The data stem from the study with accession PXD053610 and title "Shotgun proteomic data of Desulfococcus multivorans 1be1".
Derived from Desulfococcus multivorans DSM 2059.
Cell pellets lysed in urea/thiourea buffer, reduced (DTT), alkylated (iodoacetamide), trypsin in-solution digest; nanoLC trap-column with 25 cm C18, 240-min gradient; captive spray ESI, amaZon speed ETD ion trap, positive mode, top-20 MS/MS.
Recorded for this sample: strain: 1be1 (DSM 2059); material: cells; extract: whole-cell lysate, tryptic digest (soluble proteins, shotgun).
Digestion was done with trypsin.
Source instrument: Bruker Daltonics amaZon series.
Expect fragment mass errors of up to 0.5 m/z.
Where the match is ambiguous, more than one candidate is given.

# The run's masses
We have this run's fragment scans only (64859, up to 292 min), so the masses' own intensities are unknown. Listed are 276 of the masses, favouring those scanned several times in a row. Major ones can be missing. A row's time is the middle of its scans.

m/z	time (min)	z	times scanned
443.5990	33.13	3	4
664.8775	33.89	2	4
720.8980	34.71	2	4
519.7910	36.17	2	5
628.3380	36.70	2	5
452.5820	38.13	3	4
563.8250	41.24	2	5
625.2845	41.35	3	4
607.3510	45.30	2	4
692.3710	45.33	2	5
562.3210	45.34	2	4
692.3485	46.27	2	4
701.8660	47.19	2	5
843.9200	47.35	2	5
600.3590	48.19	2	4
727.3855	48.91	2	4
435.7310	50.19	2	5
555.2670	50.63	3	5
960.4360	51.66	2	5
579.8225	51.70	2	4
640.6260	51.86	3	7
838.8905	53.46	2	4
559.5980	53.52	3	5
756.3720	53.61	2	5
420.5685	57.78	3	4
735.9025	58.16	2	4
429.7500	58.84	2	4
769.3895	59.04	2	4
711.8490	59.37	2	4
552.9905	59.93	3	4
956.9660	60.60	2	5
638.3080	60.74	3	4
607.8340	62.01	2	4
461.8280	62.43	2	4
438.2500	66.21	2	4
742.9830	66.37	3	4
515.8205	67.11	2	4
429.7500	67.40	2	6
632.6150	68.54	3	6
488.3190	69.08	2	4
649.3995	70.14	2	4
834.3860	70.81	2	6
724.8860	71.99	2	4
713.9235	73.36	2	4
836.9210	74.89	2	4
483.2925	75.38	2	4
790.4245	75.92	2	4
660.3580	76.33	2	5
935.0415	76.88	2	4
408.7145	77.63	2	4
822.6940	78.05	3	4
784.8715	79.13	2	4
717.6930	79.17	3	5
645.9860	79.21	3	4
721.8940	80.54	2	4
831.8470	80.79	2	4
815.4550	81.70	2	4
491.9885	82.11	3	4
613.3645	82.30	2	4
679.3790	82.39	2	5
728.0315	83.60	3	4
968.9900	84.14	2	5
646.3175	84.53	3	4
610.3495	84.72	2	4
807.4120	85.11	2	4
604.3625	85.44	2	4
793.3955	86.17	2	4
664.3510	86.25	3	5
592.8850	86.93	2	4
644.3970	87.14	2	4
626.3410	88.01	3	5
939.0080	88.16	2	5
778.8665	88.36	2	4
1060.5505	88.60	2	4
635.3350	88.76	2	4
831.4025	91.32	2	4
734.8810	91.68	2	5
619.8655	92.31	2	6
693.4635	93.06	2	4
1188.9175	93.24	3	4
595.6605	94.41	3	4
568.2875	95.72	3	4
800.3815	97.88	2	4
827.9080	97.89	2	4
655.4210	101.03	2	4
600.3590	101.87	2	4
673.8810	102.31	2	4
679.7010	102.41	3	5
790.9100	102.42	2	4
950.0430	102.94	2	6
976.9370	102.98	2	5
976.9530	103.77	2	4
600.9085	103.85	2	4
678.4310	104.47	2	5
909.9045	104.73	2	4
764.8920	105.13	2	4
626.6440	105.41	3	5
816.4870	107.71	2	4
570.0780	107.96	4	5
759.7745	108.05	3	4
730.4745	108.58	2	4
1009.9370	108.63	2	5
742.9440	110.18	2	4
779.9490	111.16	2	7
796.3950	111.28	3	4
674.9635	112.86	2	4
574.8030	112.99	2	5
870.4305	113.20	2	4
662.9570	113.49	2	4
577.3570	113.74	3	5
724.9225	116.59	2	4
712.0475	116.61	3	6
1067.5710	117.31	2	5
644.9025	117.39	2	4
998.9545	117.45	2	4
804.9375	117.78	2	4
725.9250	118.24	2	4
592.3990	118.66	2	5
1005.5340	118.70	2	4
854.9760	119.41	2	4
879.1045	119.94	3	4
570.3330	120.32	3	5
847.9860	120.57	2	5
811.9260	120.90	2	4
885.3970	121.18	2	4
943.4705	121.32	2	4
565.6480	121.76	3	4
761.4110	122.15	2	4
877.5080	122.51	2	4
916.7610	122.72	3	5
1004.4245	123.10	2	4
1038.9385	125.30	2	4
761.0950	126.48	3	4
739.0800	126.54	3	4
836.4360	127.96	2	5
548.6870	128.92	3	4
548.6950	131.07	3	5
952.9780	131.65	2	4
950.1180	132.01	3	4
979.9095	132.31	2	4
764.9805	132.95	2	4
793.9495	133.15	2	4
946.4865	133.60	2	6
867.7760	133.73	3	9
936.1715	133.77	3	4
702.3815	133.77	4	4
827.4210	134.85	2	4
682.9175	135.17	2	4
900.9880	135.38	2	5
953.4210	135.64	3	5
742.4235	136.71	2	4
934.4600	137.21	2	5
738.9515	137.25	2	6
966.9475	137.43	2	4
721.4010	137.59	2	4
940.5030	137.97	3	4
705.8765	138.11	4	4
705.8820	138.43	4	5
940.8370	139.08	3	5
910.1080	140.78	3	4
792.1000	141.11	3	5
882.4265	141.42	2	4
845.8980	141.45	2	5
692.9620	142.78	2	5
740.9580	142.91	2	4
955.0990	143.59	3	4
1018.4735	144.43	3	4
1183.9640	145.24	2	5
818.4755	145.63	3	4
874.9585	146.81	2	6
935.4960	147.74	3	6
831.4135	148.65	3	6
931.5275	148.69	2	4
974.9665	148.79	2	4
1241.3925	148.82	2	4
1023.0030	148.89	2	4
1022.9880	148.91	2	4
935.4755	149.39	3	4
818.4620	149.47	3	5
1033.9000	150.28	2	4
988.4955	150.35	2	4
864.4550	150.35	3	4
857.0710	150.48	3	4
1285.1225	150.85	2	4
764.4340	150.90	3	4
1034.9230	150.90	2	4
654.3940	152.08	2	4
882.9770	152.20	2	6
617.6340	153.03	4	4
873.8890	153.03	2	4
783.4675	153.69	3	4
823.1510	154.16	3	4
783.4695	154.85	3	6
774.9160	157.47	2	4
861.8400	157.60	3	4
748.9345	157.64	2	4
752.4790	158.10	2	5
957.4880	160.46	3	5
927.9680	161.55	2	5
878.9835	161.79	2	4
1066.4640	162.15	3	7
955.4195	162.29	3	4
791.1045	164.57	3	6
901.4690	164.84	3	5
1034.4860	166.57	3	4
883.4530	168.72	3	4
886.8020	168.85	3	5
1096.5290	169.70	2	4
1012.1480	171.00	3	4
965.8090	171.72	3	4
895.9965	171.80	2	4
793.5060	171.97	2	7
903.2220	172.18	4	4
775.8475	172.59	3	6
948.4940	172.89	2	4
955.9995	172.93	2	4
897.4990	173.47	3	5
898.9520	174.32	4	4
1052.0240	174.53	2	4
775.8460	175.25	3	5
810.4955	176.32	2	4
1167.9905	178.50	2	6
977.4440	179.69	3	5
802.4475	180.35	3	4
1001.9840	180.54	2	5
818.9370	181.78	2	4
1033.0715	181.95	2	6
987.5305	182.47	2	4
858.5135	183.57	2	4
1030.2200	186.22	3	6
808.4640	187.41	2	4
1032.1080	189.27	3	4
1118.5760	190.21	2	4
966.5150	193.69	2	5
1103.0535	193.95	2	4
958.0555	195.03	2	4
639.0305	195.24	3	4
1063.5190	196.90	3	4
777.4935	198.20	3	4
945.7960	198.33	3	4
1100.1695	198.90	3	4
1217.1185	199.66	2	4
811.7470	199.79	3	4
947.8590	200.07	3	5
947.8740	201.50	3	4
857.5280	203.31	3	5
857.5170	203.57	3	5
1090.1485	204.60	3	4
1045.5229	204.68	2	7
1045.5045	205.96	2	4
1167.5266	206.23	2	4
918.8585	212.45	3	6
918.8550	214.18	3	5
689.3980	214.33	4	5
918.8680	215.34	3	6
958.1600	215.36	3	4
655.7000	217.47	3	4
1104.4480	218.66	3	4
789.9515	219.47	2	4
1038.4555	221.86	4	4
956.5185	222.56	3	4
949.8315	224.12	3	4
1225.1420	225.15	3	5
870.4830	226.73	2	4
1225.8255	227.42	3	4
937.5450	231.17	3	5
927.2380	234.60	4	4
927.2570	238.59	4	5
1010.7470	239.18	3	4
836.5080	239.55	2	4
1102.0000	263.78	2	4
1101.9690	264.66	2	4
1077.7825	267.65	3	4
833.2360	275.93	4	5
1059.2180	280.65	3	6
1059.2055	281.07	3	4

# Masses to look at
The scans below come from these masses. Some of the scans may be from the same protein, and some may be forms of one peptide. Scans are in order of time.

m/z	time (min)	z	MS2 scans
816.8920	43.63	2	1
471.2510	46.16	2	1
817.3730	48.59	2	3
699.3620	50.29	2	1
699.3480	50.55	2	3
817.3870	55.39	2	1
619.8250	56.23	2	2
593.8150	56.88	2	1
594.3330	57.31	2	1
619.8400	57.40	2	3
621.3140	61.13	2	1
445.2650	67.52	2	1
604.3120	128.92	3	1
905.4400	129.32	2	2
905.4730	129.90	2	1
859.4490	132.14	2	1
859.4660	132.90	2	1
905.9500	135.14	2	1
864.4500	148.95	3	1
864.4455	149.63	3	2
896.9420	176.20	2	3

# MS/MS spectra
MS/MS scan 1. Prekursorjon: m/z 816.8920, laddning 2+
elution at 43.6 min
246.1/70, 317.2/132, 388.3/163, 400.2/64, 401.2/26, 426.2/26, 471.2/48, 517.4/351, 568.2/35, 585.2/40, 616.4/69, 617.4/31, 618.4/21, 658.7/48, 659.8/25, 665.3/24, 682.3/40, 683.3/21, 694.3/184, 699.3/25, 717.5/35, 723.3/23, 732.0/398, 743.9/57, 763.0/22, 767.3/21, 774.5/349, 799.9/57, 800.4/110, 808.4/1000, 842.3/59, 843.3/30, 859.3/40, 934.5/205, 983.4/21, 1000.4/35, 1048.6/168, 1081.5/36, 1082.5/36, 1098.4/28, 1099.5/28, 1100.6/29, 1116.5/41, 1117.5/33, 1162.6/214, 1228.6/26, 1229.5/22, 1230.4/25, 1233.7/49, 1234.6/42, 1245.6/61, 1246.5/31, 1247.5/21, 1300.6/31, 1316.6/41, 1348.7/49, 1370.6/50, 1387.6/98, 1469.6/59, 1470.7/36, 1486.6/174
Proposed peptide: VANDANNC[Carbamidomethyl]GTVEAAVK - 99%
Peak annotations:
246.1 y2+
317.2 y3+
388.3 y4+
400.2 b4+
471.2 b5+
517.4 y5+
568.2 b6-NH3+
585.2 b6+
616.4 y6+
682.3 b7-NH3+
683.3 b7-NH3+ M+1
699.3 b7+
717.5 y7+
732.0 y14++
774.5 y8+
842.3 b8-NH3+
843.3 b8-NH3+ M+1
859.3 b8+
934.5 y9+
1000.4 b10-NH3+
1048.6 y10+
1098.4 b11-H2O+
1116.5 b11+
1117.5 b11+ M+1
1162.6 y11+
1228.6 b12-NH3+
1229.5 b12-NH3+ M+1
1233.7 y12+
1234.6 y12+ M+1
1245.6 b12+
1246.5 b12+ M+1
1316.6 b13+
1348.7 y13+
1370.6 b14-NH3+
1387.6 b14+
1469.6 b15-NH3+
1470.7 b15-NH3+ M+1
1486.6 b15+

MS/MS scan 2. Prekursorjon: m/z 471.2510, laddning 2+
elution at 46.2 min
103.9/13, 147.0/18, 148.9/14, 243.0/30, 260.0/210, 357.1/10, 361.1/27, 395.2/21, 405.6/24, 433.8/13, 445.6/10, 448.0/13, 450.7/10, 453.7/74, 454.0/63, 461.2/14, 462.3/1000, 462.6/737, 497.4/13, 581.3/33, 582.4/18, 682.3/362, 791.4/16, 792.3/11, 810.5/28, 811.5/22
Proposed peptide: MQTSVTFK - 99%
Peak annotations:
243.0 b2-NH3+
260.0 b2+
361.1 b3+
395.2 y3+
405.6 y7++
462.3 precursor-H2O++
581.3 y5+
682.3 y6+
810.5 y7+

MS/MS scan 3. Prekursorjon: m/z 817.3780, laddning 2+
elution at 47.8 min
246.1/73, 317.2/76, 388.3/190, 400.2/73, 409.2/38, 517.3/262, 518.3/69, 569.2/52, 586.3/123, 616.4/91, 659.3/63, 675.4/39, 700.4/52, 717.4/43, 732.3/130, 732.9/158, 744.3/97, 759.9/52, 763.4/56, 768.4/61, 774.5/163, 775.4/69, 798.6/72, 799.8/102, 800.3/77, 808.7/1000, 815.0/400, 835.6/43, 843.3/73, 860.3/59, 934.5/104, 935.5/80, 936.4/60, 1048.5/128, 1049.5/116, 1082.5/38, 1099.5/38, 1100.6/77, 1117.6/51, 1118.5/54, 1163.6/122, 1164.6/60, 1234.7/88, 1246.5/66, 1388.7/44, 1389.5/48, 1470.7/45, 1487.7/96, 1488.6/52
Compared with scan 1, the neutral mass is about 0.97 Da heavier. Recurring here: scan 1's y4+, y5+, y6+, y7+, y8+, y9+, y10+ and y14++.
Proposed peptide: VANDAN[Deamidated]NC[Carbamidomethyl]GTVEAAVK - 98%
Peak annotations:
246.1 y2+
317.2 y3+
388.3 y4+
400.2 b4+
517.3 y5+
518.3 y5+ M+1
569.2 b6-NH3+
586.3 b6+
616.4 y6+
675.4 y13++
717.4 y7+
732.3 y14++
774.5 y8+
775.4 y8+ M+1
808.7 precursor-H2O++
843.3 b8-NH3+
860.3 b8+
934.5 y9+
935.5 y9+ M+1
1048.5 y10+
1099.5 b11-H2O+
1100.6 b11-NH3+
1117.6 b11+
1163.6 y11+
1164.6 y11+ M+1
1234.7 y12+
1246.5 b12+
1388.7 b14+
1470.7 b15-NH3+
1487.7 b15+
1488.6 b15+ M+1

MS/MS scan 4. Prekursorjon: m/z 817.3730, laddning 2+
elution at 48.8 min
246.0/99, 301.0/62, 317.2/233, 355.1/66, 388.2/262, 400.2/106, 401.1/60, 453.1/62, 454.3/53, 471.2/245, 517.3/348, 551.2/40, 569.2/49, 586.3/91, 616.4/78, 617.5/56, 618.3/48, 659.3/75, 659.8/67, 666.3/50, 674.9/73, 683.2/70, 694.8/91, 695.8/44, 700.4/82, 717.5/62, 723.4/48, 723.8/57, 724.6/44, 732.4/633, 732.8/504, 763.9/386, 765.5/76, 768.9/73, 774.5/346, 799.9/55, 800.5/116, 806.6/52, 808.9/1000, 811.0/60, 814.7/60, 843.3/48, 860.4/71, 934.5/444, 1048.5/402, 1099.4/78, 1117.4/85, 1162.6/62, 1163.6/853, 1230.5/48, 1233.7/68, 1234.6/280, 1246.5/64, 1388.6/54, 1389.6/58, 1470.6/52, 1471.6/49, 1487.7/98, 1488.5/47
Same precursor as scan 3. The peaks in common include that scan's y6+, y7+, y8+, y9+, y10+, y11+, y12+ and y14++.
Proposed peptide: VANDAN[Deamidated]NC[Carbamidomethyl]GTVEAAVK - 98%
Peak annotations:
246.0 y2+
317.2 y3+
388.2 y4+
400.2 b4+
453.1 b5-H2O+
471.2 b5+
517.3 y5+
569.2 b6-NH3+
586.3 b6+
616.4 y6+
683.2 b7-NH3+
700.4 b7+ or y7-NH3+
717.5 y7+
723.4 y14-H2O++
732.4 y14++
774.5 y8+
843.3 b8-NH3+
860.4 b8+
934.5 y9+
1048.5 y10+
1099.4 b11-H2O+
1117.4 b11+
1163.6 y11+
1234.6 y12+
1246.5 b12+
1388.6 b14+
1389.6 b14+ M+1
1470.6 b15-NH3+
1471.6 b15-NH3+ M+1
1487.7 b15+
1488.5 b15+ M+1

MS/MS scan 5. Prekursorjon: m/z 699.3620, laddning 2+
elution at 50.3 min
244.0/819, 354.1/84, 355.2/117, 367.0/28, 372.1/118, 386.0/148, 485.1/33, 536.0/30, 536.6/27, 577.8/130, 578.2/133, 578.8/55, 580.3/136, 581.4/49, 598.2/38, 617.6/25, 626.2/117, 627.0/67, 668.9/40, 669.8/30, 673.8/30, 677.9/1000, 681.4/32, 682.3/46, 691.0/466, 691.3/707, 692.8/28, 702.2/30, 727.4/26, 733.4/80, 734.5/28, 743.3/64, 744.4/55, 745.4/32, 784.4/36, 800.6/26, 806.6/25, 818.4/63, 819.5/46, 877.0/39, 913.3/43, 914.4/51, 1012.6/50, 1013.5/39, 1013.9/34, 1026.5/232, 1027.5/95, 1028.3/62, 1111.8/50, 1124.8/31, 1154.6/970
Proposed peptide: RNDGHYGLIQPQ - 99%
Peak annotations:
244.0 y2+
354.1 y3-H2O+
355.2 y3-NH3+
372.1 y3+
386.0 b3+
485.1 y4+
577.8 b10++
580.3 b5+
598.2 y5+
626.2 b11++
691.3 precursor-NH3++
743.3 b6+
818.4 y7+
913.3 b8+
1012.6 y9+
1013.5 y9+ M+1
1026.5 b9+
1027.5 b9+ M+1
1154.6 b10+

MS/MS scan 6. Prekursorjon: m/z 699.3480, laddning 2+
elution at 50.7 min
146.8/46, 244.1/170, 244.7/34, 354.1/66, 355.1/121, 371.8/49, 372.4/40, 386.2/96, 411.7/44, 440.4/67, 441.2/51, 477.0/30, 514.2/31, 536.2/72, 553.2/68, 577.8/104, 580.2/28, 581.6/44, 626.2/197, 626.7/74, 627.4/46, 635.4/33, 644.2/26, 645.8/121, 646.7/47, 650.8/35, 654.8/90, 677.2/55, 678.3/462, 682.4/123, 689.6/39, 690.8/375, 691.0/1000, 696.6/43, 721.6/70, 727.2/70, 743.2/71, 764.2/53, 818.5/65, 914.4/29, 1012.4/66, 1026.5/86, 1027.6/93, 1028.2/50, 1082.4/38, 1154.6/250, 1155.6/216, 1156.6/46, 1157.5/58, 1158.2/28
The same precursor as scan 5 and at about the same time. Shared peaks include that scan's b6+, b9+, b10+, b10++, b11++, y2+, y7+ and y9+.
Proposed peptide: RNDGHYGLIQPQ - 99%
Peak annotations:
244.1 y2+
354.1 y3-H2O+
355.1 y3-NH3+
386.2 b3+
577.8 b10++
580.2 b5+
626.2 b11++
690.8 precursor-H2O++
743.2 b6+
818.5 y7+
1012.4 y9+
1026.5 b9+
1154.6 b10+
1155.6 b10+ M+1

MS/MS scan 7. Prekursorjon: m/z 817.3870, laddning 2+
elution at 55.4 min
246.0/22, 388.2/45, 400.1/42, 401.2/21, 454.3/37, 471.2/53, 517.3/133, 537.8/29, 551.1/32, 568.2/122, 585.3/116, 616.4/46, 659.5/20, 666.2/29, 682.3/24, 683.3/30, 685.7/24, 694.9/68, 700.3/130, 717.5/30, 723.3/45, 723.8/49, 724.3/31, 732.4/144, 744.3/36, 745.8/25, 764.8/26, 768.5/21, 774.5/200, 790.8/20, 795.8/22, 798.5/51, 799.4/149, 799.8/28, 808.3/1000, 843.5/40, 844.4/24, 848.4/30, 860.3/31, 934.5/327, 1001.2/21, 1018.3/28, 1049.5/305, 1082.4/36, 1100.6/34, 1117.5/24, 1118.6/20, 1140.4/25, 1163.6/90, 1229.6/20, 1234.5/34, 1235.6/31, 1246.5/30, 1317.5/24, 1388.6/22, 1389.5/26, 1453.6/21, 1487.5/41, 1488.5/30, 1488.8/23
The same precursor as scan 3, but 8 min later. A modification may sit on another residue here, which would move the fragments between the two sites. The peaks in common include that scan's y5+, y6+, y7+, y8+, y9+, y11+, y12+ and y14++.
Proposed peptide: VANDANN[Deamidated]C[Carbamidomethyl]GTVEAAVK - 99%
Peak annotations:
388.2 y4+
400.1 b4+
454.3 b5-NH3+
471.2 b5+
517.3 y5+
568.2 b6-NH3+
585.3 b6+
616.4 y6+
682.3 b7-H2O+
683.3 b7-NH3+
700.3 b7+
717.5 y7+
732.4 y14++
774.5 y8+
808.3 precursor-H2O++
860.3 b8+
934.5 y9+
1018.3 b10+
1049.5 y10+
1117.5 b11+
1118.6 b11+ M+1
1163.6 y11+
1229.6 b12-NH3+
1234.5 y12+
1235.6 y12+ M+1
1246.5 b12+
1317.5 b13+
1388.6 b14+
1487.5 b15+
1488.5 b15+ M+1

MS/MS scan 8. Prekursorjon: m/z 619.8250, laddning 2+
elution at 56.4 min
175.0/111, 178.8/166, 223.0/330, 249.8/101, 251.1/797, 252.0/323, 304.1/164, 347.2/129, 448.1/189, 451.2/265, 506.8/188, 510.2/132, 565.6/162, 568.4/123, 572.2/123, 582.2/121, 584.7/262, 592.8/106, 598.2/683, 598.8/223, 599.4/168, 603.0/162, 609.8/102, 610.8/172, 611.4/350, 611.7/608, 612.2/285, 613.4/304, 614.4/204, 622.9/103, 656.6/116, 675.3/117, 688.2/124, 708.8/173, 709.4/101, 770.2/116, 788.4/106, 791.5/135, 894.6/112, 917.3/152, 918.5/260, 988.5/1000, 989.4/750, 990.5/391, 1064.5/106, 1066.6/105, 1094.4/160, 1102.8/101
Proposed peptide: HIAEINITGDR - 99%
Peak annotations:
175.0 y1+
223.0 a2+
251.1 b2+
304.1 b3-H2O+
347.2 y3+
448.1 y4+
451.2 b4+
610.8 precursor-H2O++
611.7 precursor-NH3++
675.3 y6+
788.4 y7+
791.5 b7+
917.3 y8+
988.5 y9+
989.4 y9+ M+1
1064.5 b10+

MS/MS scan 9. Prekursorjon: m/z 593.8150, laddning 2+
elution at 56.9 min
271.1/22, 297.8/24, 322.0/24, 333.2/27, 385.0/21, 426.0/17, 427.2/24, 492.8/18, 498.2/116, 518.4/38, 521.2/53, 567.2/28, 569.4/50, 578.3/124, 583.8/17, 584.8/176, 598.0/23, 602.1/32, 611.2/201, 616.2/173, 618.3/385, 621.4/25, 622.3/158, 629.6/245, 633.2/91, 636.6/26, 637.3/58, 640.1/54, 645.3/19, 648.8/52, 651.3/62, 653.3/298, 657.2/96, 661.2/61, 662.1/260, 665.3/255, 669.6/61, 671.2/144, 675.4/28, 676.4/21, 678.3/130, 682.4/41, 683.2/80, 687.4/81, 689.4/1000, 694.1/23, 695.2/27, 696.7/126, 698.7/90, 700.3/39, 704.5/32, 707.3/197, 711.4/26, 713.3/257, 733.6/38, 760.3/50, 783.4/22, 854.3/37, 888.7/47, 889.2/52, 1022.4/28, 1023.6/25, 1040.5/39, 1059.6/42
Proposed peptide: GAGIQAAATLGEK - 99%
Peak annotations:
271.1 a4+
333.2 y3+
427.2 b5+
498.2 b6+
569.4 b7+
584.8 precursor-H2O++
618.3 y6+
622.3 b8-H2O+
689.4 y7+
713.3 a9+
760.3 y8+
854.3 b10+
1022.4 b12-H2O+

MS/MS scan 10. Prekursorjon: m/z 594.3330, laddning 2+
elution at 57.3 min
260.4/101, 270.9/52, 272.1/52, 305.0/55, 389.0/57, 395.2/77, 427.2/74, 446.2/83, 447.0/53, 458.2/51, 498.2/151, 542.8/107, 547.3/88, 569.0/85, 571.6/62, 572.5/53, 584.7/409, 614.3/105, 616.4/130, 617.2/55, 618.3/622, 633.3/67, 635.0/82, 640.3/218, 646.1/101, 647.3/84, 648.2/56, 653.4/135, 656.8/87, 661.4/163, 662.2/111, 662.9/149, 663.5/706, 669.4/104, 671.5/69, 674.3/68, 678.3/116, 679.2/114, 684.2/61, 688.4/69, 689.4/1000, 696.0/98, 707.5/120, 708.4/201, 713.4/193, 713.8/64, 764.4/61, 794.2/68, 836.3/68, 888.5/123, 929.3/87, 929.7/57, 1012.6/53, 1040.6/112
Proposed peptide: GAGIQAAATLGEK with an M+1 precursor - 99%
Peak annotations:
427.2 b5+
446.2 y4+
498.2 b6+
547.3 y5+
584.7 precursor-H2O++
618.3 y6+
640.3 b8+
671.5 y7-H2O+
689.4 y7+
713.4 a9+
888.5 y9+
1040.6 b12+

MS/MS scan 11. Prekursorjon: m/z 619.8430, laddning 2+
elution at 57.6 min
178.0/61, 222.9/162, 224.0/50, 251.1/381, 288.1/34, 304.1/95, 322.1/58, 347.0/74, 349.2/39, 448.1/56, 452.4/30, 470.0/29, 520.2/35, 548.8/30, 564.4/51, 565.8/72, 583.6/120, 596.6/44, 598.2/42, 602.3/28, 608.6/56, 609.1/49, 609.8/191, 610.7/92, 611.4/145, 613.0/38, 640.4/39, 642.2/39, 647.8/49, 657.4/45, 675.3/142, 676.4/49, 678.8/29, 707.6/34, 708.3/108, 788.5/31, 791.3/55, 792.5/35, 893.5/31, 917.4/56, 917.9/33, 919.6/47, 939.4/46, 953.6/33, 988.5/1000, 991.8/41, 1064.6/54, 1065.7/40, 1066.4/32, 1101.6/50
Same precursor as scan 8. Recurring here: that scan's b2+, b7+, b10+, y3+, y4+, y6+, y8+ and y9+.
Proposed peptide: HIAEINITGDR - 99%
Peak annotations:
222.9 a2+
251.1 b2+
304.1 b3-H2O+
322.1 b3+
347.0 y3+
448.1 y4+
675.3 y6+
676.4 y6+ M+1
791.3 b7+
917.4 y8+
988.5 y9+
1064.6 b10+
1065.7 b10+ M+1
1101.6 y10+

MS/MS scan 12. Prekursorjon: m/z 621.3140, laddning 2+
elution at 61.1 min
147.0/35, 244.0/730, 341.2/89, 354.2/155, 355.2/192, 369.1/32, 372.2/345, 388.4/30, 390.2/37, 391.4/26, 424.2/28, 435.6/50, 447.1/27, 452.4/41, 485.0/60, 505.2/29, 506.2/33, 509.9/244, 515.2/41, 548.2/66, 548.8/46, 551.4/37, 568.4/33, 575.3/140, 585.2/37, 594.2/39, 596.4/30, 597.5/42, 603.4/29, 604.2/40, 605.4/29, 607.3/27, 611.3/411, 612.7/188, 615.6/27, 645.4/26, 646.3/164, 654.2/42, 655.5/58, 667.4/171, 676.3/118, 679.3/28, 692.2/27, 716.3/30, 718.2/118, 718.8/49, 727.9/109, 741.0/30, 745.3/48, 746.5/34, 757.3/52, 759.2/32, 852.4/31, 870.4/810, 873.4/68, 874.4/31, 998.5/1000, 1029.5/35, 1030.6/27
Against scan 6, the neutral mass is about 156.07 Da lighter. Shared peaks include scan 6's y2+. Shifted by that mass: that scan's b5+ to 424.2 (b4+ here), b9+ to 870.4 (b8+ here), b10+ to 998.5 (b9+ here).
Proposed peptide: NDGHYGLIQPQ - 99%
Peak annotations:
147.0 y1+
244.0 y2+
354.2 y3-H2O+
355.2 y3-NH3+
372.2 y3+
424.2 b4+
655.5 y6+
757.3 b7+
852.4 b8-H2O+
870.4 b8+
998.5 b9+

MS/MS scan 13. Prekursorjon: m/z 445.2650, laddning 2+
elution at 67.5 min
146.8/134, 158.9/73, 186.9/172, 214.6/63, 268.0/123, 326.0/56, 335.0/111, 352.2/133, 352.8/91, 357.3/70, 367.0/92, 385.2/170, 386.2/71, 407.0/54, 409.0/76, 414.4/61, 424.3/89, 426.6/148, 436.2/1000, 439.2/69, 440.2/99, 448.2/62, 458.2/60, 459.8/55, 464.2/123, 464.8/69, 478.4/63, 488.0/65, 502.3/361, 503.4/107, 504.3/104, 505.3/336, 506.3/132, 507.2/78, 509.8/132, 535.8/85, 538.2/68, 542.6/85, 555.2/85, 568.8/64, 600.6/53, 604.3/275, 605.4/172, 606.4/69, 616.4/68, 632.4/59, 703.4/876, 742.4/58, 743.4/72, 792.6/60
Proposed peptide: VSVVGIGMK - 90%
Peak annotations:
146.8 y1+
158.9 a2+
186.9 b2+
268.0 b3-H2O+
335.0 y3+
352.2 y7++
367.0 b4-H2O+
385.2 b4+
424.3 b5-H2O+
436.2 precursor-H2O++
448.2 y4+
505.3 y5+
506.3 y5+ M+1
555.2 b6+
604.3 y6+
703.4 y7+
743.4 b8+

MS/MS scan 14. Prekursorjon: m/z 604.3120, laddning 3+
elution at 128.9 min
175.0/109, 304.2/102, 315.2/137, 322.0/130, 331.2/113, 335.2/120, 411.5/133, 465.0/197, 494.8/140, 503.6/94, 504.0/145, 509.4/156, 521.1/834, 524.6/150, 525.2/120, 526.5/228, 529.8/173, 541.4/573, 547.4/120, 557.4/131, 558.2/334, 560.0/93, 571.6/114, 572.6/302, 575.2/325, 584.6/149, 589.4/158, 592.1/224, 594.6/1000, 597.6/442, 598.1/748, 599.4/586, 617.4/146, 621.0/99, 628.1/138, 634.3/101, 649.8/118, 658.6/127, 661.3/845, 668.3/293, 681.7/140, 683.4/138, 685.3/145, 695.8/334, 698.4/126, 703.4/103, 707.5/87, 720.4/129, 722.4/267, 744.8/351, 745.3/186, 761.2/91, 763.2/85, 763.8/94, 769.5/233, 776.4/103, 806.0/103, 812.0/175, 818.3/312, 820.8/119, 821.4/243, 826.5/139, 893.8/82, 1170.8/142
Proposed peptide: QVDVLLTGYC[Carbamidomethyl]GPNAFR with an M+1 precursor - 99%
Peak annotations:
175.0 y1+
304.2 y2-H2O+
315.2 a3+
322.0 y2+
331.2 y6++
411.5 y7++
521.1 y9++
571.6 y10++
575.2 b10++
598.1 precursor-H2O+++
661.3 y6+
668.3 b6+
685.3 y12++
744.8 b14++
769.5 b7+
818.3 b15++
821.4 y7+
826.5 b8+

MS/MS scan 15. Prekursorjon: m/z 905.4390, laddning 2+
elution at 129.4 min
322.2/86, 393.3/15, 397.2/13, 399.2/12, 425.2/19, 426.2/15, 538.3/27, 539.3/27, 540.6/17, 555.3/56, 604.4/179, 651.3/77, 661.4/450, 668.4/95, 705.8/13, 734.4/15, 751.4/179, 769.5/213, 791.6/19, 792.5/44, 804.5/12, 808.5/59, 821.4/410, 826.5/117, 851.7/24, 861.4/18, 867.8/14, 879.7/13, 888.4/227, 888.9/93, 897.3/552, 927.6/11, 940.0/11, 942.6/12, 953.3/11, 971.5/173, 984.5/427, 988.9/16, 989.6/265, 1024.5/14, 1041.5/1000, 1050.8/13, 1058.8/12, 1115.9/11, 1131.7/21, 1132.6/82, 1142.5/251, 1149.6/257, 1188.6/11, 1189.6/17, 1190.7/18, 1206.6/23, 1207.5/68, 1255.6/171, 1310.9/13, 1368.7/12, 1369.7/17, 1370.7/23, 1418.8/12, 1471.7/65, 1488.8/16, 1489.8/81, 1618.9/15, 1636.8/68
Proposed peptide: QVDVLLTGYC[Carbamidomethyl]GPNAFR - 99%
Peak annotations:
322.2 y2+
393.3 y3+
538.3 b5-NH3+
555.3 b5+
604.4 y5+
651.3 b6-NH3+
661.4 y6+
668.4 b6+
751.4 b7-H2O+
769.5 b7+
808.5 b8-H2O+
821.4 y7+
826.5 b8+
971.5 b9-H2O+
984.5 y8+
989.6 b9+
1041.5 y9+
1131.7 b10-H2O+
1132.6 b10-NH3+
1142.5 y10+
1149.6 b10+
1206.6 b11+
1255.6 y11+
1471.7 b14-NH3+
1488.8 b14+

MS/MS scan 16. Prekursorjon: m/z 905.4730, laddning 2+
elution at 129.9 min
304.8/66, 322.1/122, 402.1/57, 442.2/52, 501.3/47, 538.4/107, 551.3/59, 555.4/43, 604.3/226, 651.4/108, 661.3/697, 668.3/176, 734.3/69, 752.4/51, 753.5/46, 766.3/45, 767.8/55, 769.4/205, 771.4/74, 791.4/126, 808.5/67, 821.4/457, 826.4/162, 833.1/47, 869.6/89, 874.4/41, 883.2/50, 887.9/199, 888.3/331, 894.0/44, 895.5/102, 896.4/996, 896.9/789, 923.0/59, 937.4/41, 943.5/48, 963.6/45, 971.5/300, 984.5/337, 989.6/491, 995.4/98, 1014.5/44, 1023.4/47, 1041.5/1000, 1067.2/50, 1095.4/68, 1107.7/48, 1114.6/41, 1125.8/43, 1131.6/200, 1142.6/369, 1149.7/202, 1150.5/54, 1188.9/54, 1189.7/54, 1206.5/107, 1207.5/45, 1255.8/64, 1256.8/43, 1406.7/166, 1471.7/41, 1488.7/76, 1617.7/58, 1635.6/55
The same precursor as scan 15. The peaks in common include scan 15's b14+, y2+, y5+, y6+, y7+, y8+, y9+ and y10+.
Proposed peptide: QVDVLLTGYC[Carbamidomethyl]GPNAFR - 99%
Peak annotations:
322.1 y2+
442.2 b4+
538.4 b5-NH3+
555.4 b5+
604.3 y5+
651.4 b6-NH3+
661.3 y6+
668.3 b6+
752.4 b7-NH3+
769.4 b7+
808.5 b8-H2O+
821.4 y7+
826.4 b8+
896.4 precursor-H2O++
971.5 b9-H2O+
984.5 y8+
989.6 b9+
1023.4 y9-H2O+
1041.5 y9+
1131.6 b10-H2O+
1142.6 y10+
1149.7 b10+
1150.5 b10+ M+1
1206.5 b11+
1207.5 b11+ M+1
1471.7 b14-NH3+
1488.7 b14+
1617.7 b15-H2O+
1635.6 b15+

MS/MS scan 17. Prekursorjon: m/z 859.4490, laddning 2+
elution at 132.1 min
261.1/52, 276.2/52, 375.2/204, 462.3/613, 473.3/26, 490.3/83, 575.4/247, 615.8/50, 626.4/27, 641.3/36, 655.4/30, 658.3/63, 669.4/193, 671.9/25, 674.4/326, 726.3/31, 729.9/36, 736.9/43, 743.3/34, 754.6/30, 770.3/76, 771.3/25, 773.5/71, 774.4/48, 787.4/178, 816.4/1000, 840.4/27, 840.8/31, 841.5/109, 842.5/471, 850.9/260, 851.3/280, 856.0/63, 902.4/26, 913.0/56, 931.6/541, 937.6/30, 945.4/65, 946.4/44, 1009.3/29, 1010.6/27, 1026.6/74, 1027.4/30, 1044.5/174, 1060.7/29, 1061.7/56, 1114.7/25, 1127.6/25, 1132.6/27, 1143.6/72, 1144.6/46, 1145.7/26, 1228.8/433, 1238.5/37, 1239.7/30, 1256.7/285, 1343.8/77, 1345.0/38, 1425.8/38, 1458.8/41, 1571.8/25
Proposed peptide: FLDNPAEASVVLSVEK - 99%
Peak annotations:
261.1 b2+
276.2 y2+
375.2 y3+
462.3 y4+
473.3 b4-NH3+
490.3 b4+
575.4 y5+
641.3 b6-NH3+
658.3 b6+
674.4 y6+
770.3 b7-NH3+
771.3 b7-NH3+ M+1
773.5 y7+
787.4 b7+
840.4 b8-H2O+
841.5 b8-NH3+
851.3 precursor-NH3++
931.6 y9+
945.4 b9+
946.4 b9+ M+1
1026.6 b10-H2O+
1027.4 b10-H2O+ M+1
1044.5 b10+
1060.7 y10+
1114.7 y11-NH3+
1143.6 b11+
1144.6 b11+ M+1
1228.8 y12+
1256.7 b12+
1343.8 b13+
1345.0 b13+ M+1
1425.8 b14-NH3+
1571.8 b15+

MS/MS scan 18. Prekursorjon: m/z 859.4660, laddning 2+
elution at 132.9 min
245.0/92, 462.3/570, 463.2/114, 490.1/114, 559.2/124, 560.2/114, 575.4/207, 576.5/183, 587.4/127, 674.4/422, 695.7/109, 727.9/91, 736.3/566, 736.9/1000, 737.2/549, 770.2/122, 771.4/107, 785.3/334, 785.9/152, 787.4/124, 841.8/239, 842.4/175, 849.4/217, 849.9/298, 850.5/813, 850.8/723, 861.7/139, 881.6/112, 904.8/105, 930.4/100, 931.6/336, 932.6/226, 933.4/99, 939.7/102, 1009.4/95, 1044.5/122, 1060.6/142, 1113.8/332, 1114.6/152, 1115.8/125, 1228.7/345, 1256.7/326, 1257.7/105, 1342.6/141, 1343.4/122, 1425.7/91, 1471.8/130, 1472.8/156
The same precursor as scan 17. Recurring here: that scan's b10+, b12+, y4+, y5+, y6+, y9+, y10+ and y12+.
Proposed peptide: FLDNPAEASVVLSVEK - 99%
Peak annotations:
462.3 y4+
463.2 y4+ M+1
559.2 a5+
575.4 y5+
587.4 b5+
674.4 y6+
770.2 b7-NH3+
785.9 y15++
787.4 b7+
850.5 precursor-H2O++
931.6 y9+
932.6 y9+ M+1
1044.5 b10+
1060.6 y10+
1228.7 y12+
1256.7 b12+
1257.7 b12+ M+1
1342.6 y13+
1425.7 b14-NH3+

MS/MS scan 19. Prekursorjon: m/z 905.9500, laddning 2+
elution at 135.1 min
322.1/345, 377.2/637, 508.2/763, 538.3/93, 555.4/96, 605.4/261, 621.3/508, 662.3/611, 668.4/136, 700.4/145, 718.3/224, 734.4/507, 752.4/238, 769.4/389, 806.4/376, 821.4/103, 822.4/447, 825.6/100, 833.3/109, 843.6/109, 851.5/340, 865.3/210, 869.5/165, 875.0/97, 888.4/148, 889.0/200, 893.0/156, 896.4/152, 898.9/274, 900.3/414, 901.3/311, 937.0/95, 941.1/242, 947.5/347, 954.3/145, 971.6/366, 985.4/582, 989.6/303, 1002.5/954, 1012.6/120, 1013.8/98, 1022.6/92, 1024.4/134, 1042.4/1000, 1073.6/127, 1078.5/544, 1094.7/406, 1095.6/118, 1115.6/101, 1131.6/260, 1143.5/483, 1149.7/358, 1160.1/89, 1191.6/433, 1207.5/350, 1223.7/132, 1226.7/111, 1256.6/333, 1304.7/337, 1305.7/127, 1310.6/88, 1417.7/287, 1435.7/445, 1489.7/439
Compared with scan 16, this peptide measures about 0.95 Da heavier. Shared peaks include that scan's b5+, b6+, b7+, b9+, b10+ and y2+.
Proposed peptide: QVDVLLTGYC[Carbamidomethyl]GPN[Deamidated]AFR - 90%
Peak annotations:
322.1 y2+
508.2 y4+
538.3 b5-NH3+
555.4 b5+
605.4 y5+
662.3 y6+
668.4 b6+
752.4 b7-NH3+
769.4 b7+
822.4 y7+
985.4 y8+
989.6 b9+
1024.4 y9-H2O+
1042.4 y9+
1131.6 b10-H2O+
1143.5 y10+
1149.7 b10+
1256.6 y11+
1489.7 b14+

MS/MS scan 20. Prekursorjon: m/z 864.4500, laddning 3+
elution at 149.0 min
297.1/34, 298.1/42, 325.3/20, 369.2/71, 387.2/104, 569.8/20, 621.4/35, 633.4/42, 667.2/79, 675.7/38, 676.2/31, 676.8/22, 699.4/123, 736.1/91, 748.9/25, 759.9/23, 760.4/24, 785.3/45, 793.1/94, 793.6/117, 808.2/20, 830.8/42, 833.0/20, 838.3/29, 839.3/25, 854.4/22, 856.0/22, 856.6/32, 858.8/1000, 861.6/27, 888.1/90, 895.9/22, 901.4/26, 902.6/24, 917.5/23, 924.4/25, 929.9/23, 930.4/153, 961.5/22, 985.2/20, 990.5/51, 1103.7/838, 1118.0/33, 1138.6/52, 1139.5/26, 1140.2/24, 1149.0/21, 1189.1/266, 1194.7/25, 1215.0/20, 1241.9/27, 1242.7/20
Proposed peptide: VDTAPEGFDYVRPLDDEAEIIVK - 99%
Peak annotations:
369.2 b4-H2O+
387.2 b4+
621.4 y11++
699.4 y12++
736.1 y19+++
748.9 y13++
793.1 y21+++
838.3 b15++
858.8 precursor-H2O+++
888.1 y15++
895.9 b16++
961.5 y16++
1138.6 y20++
1189.1 y21++
1194.7 b11+

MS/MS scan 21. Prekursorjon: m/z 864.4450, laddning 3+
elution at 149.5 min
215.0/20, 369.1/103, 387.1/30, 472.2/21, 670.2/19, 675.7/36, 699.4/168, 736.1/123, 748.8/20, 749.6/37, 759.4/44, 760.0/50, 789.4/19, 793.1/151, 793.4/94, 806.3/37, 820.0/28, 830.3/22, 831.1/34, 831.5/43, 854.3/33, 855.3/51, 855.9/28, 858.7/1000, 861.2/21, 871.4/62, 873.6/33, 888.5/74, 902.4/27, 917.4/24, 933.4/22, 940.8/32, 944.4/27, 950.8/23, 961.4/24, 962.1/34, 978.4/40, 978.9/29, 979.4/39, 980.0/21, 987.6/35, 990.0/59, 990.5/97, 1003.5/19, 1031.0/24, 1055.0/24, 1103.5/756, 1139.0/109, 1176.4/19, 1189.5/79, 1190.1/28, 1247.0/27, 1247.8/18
Same precursor as scan 20. Shared peaks include that scan's b4+, y12++, y16++, y19+++, y20++ and y21+++.
Proposed peptide: VDTAPEGFDYVRPLDDEAEIIVK - 99%
Peak annotations:
215.0 b2+
369.1 b4-H2O+
387.1 b4+
472.2 y4+
670.2 b7+
675.7 b12++
699.4 y12++
736.1 y19+++
793.1 y21+++
858.7 precursor-H2O+++
961.4 y16++
990.0 y17++
1103.5 y19++
1139.0 y20++

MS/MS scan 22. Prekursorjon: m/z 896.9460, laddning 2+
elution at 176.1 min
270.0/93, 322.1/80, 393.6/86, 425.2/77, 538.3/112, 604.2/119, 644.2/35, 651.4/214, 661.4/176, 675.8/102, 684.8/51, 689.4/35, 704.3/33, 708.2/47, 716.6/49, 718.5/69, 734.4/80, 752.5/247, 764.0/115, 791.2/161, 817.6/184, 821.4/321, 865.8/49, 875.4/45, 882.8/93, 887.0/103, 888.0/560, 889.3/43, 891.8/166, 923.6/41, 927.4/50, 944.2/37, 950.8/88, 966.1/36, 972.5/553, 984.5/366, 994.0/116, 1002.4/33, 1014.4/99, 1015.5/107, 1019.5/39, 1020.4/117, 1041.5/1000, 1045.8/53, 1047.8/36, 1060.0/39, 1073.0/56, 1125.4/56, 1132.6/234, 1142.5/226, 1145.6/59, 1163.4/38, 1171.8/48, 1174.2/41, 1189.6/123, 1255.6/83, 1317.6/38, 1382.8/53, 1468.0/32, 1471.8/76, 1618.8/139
Compared with scan 15, the neutral mass is about 16.99 Da lighter. The peaks in common include that scan's y2+, y5+, y6+, y7+, y8+, y9+, y10+ and y11+. Shifted by that mass: that scan's b5+ to 538.3, b6+ to 651.4, b7+ to 752.5, b9+ to 972.5, b10+ to 1132.6.
Proposed peptide: [Gln->pyro-Glu]-QVDVLLTGYC[Carbamidomethyl]GPNAFR - 99%
Peak annotations:
322.1 y2+
425.2 b4+
538.3 b5+
604.2 y5+
651.4 b6+
661.4 y6+
684.8 y12++
734.4 b7-H2O+
752.5 b7+
821.4 y7+
888.0 precursor-H2O++
972.5 b9+
984.5 y8+
1041.5 y9+
1132.6 b10+
1142.5 y10+
1189.6 b11+
1255.6 y11+
1382.8 b13-H2O+
1471.8 b14+
1618.8 b15+

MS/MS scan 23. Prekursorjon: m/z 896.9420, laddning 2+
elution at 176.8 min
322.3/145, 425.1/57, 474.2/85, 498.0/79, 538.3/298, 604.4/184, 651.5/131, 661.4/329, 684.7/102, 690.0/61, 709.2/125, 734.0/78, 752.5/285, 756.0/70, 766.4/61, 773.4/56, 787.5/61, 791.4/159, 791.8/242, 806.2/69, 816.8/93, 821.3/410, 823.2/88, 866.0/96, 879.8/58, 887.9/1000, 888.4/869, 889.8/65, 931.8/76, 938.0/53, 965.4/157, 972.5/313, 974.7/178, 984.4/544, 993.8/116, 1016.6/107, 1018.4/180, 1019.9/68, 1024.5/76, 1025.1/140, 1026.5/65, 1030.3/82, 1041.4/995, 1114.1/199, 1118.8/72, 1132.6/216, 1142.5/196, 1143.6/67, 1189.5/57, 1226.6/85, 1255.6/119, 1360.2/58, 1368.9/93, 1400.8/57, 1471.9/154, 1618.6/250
Same precursor as scan 22. The peaks in common include scan 22's y2+, y5+, y6+, y7+, y8+, y9+, y10+ and y11+.
Proposed peptide: [Gln->pyro-Glu]-QVDVLLTGYC[Carbamidomethyl]GPNAFR - 99%
Peak annotations:
322.3 y2+
425.1 b4+
538.3 b5+
604.4 y5+
651.5 b6+
661.4 y6+
752.5 b7+
791.4 b8-H2O+
791.8 y14++
821.3 y7+
887.9 precursor-H2O++
972.5 b9+
984.4 y8+
1024.5 y9-NH3+
1041.4 y9+
1132.6 b10+
1142.5 y10+
1143.6 y10+ M+1
1189.5 b11+
1255.6 y11+
1368.9 y12+
1400.8 b13+

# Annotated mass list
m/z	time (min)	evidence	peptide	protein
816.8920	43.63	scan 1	VANDANNC[Carbamidomethyl]GTVEAAVK	Dinitrogenase iron-molybdenum cofactor biosynthesis protein (S7V9F9)
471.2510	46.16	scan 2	MQTSVTFK	hpf
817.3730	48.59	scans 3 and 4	VANDAN[Deamidated]NC[Carbamidomethyl]GTVEAAVK	Dinitrogenase iron-molybdenum cofactor biosynthesis protein (S7V9F9)
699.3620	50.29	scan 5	RNDGHYGLIQPQ	hpf
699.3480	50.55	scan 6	RNDGHYGLIQPQ	hpf
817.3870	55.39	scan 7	VANDANN[Deamidated]C[Carbamidomethyl]GTVEAAVK	Dinitrogenase iron-molybdenum cofactor biosynthesis protein (S7V9F9)
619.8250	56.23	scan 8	HIAEINITGDR	hpf
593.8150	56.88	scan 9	GAGIQAAATLGEK	Dinitrogenase iron-molybdenum cofactor biosynthesis protein (S7V9F9)
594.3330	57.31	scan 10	GAGIQAAATLGEK with an M+1 precursor	Dinitrogenase iron-molybdenum cofactor biosynthesis protein (S7V9F9)
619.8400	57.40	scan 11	HIAEINITGDR	hpf
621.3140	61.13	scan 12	NDGHYGLIQPQ	hpf
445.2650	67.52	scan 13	VSVVGIGMK	Aspartokinase (S7V2F3)
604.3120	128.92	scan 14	QVDVLLTGYC[Carbamidomethyl]GPNAFR with an M+1 precursor	Dinitrogenase iron-molybdenum cofactor biosynthesis protein (S7V9F9)
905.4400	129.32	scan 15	QVDVLLTGYC[Carbamidomethyl]GPNAFR	Dinitrogenase iron-molybdenum cofactor biosynthesis protein (S7V9F9)
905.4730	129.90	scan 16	QVDVLLTGYC[Carbamidomethyl]GPNAFR	Dinitrogenase iron-molybdenum cofactor biosynthesis protein (S7V9F9)
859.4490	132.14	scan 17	FLDNPAEASVVLSVEK	hpf
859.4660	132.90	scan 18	FLDNPAEASVVLSVEK	hpf
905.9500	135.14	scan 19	QVDVLLTGYC[Carbamidomethyl]GPN[Deamidated]AFR	Dinitrogenase iron-molybdenum cofactor biosynthesis protein (S7V9F9)
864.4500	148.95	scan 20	VDTAPEGFDYVRPLDDEAEIIVK	hpf
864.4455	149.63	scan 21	VDTAPEGFDYVRPLDDEAEIIVK	hpf
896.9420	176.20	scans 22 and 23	[Gln->pyro-Glu]-QVDVLLTGYC[Carbamidomethyl]GPNAFR	Dinitrogenase iron-molybdenum cofactor biosynthesis protein (S7V9F9)

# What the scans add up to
- Scans 1, 3, 4, 7, 9, 10, 14, 15, 16, 19, 22 and 23: 3 peptides of Dinitrogenase iron-molybdenum cofactor biosynthesis protein (dsmv_1350, S7V9F9). These scans cover residues 50-78 and 87-102 of its 121 residues.
- Scans 2, 5, 6, 8, 11, 12, 17, 18, 20 and 21: 6 peptides of Ribosome hibernation promoting factor (hpf, S7V2L1). These scans cover residues 1-8, 30-45, 48-58, 103-125 and 165-176 of its 176 residues.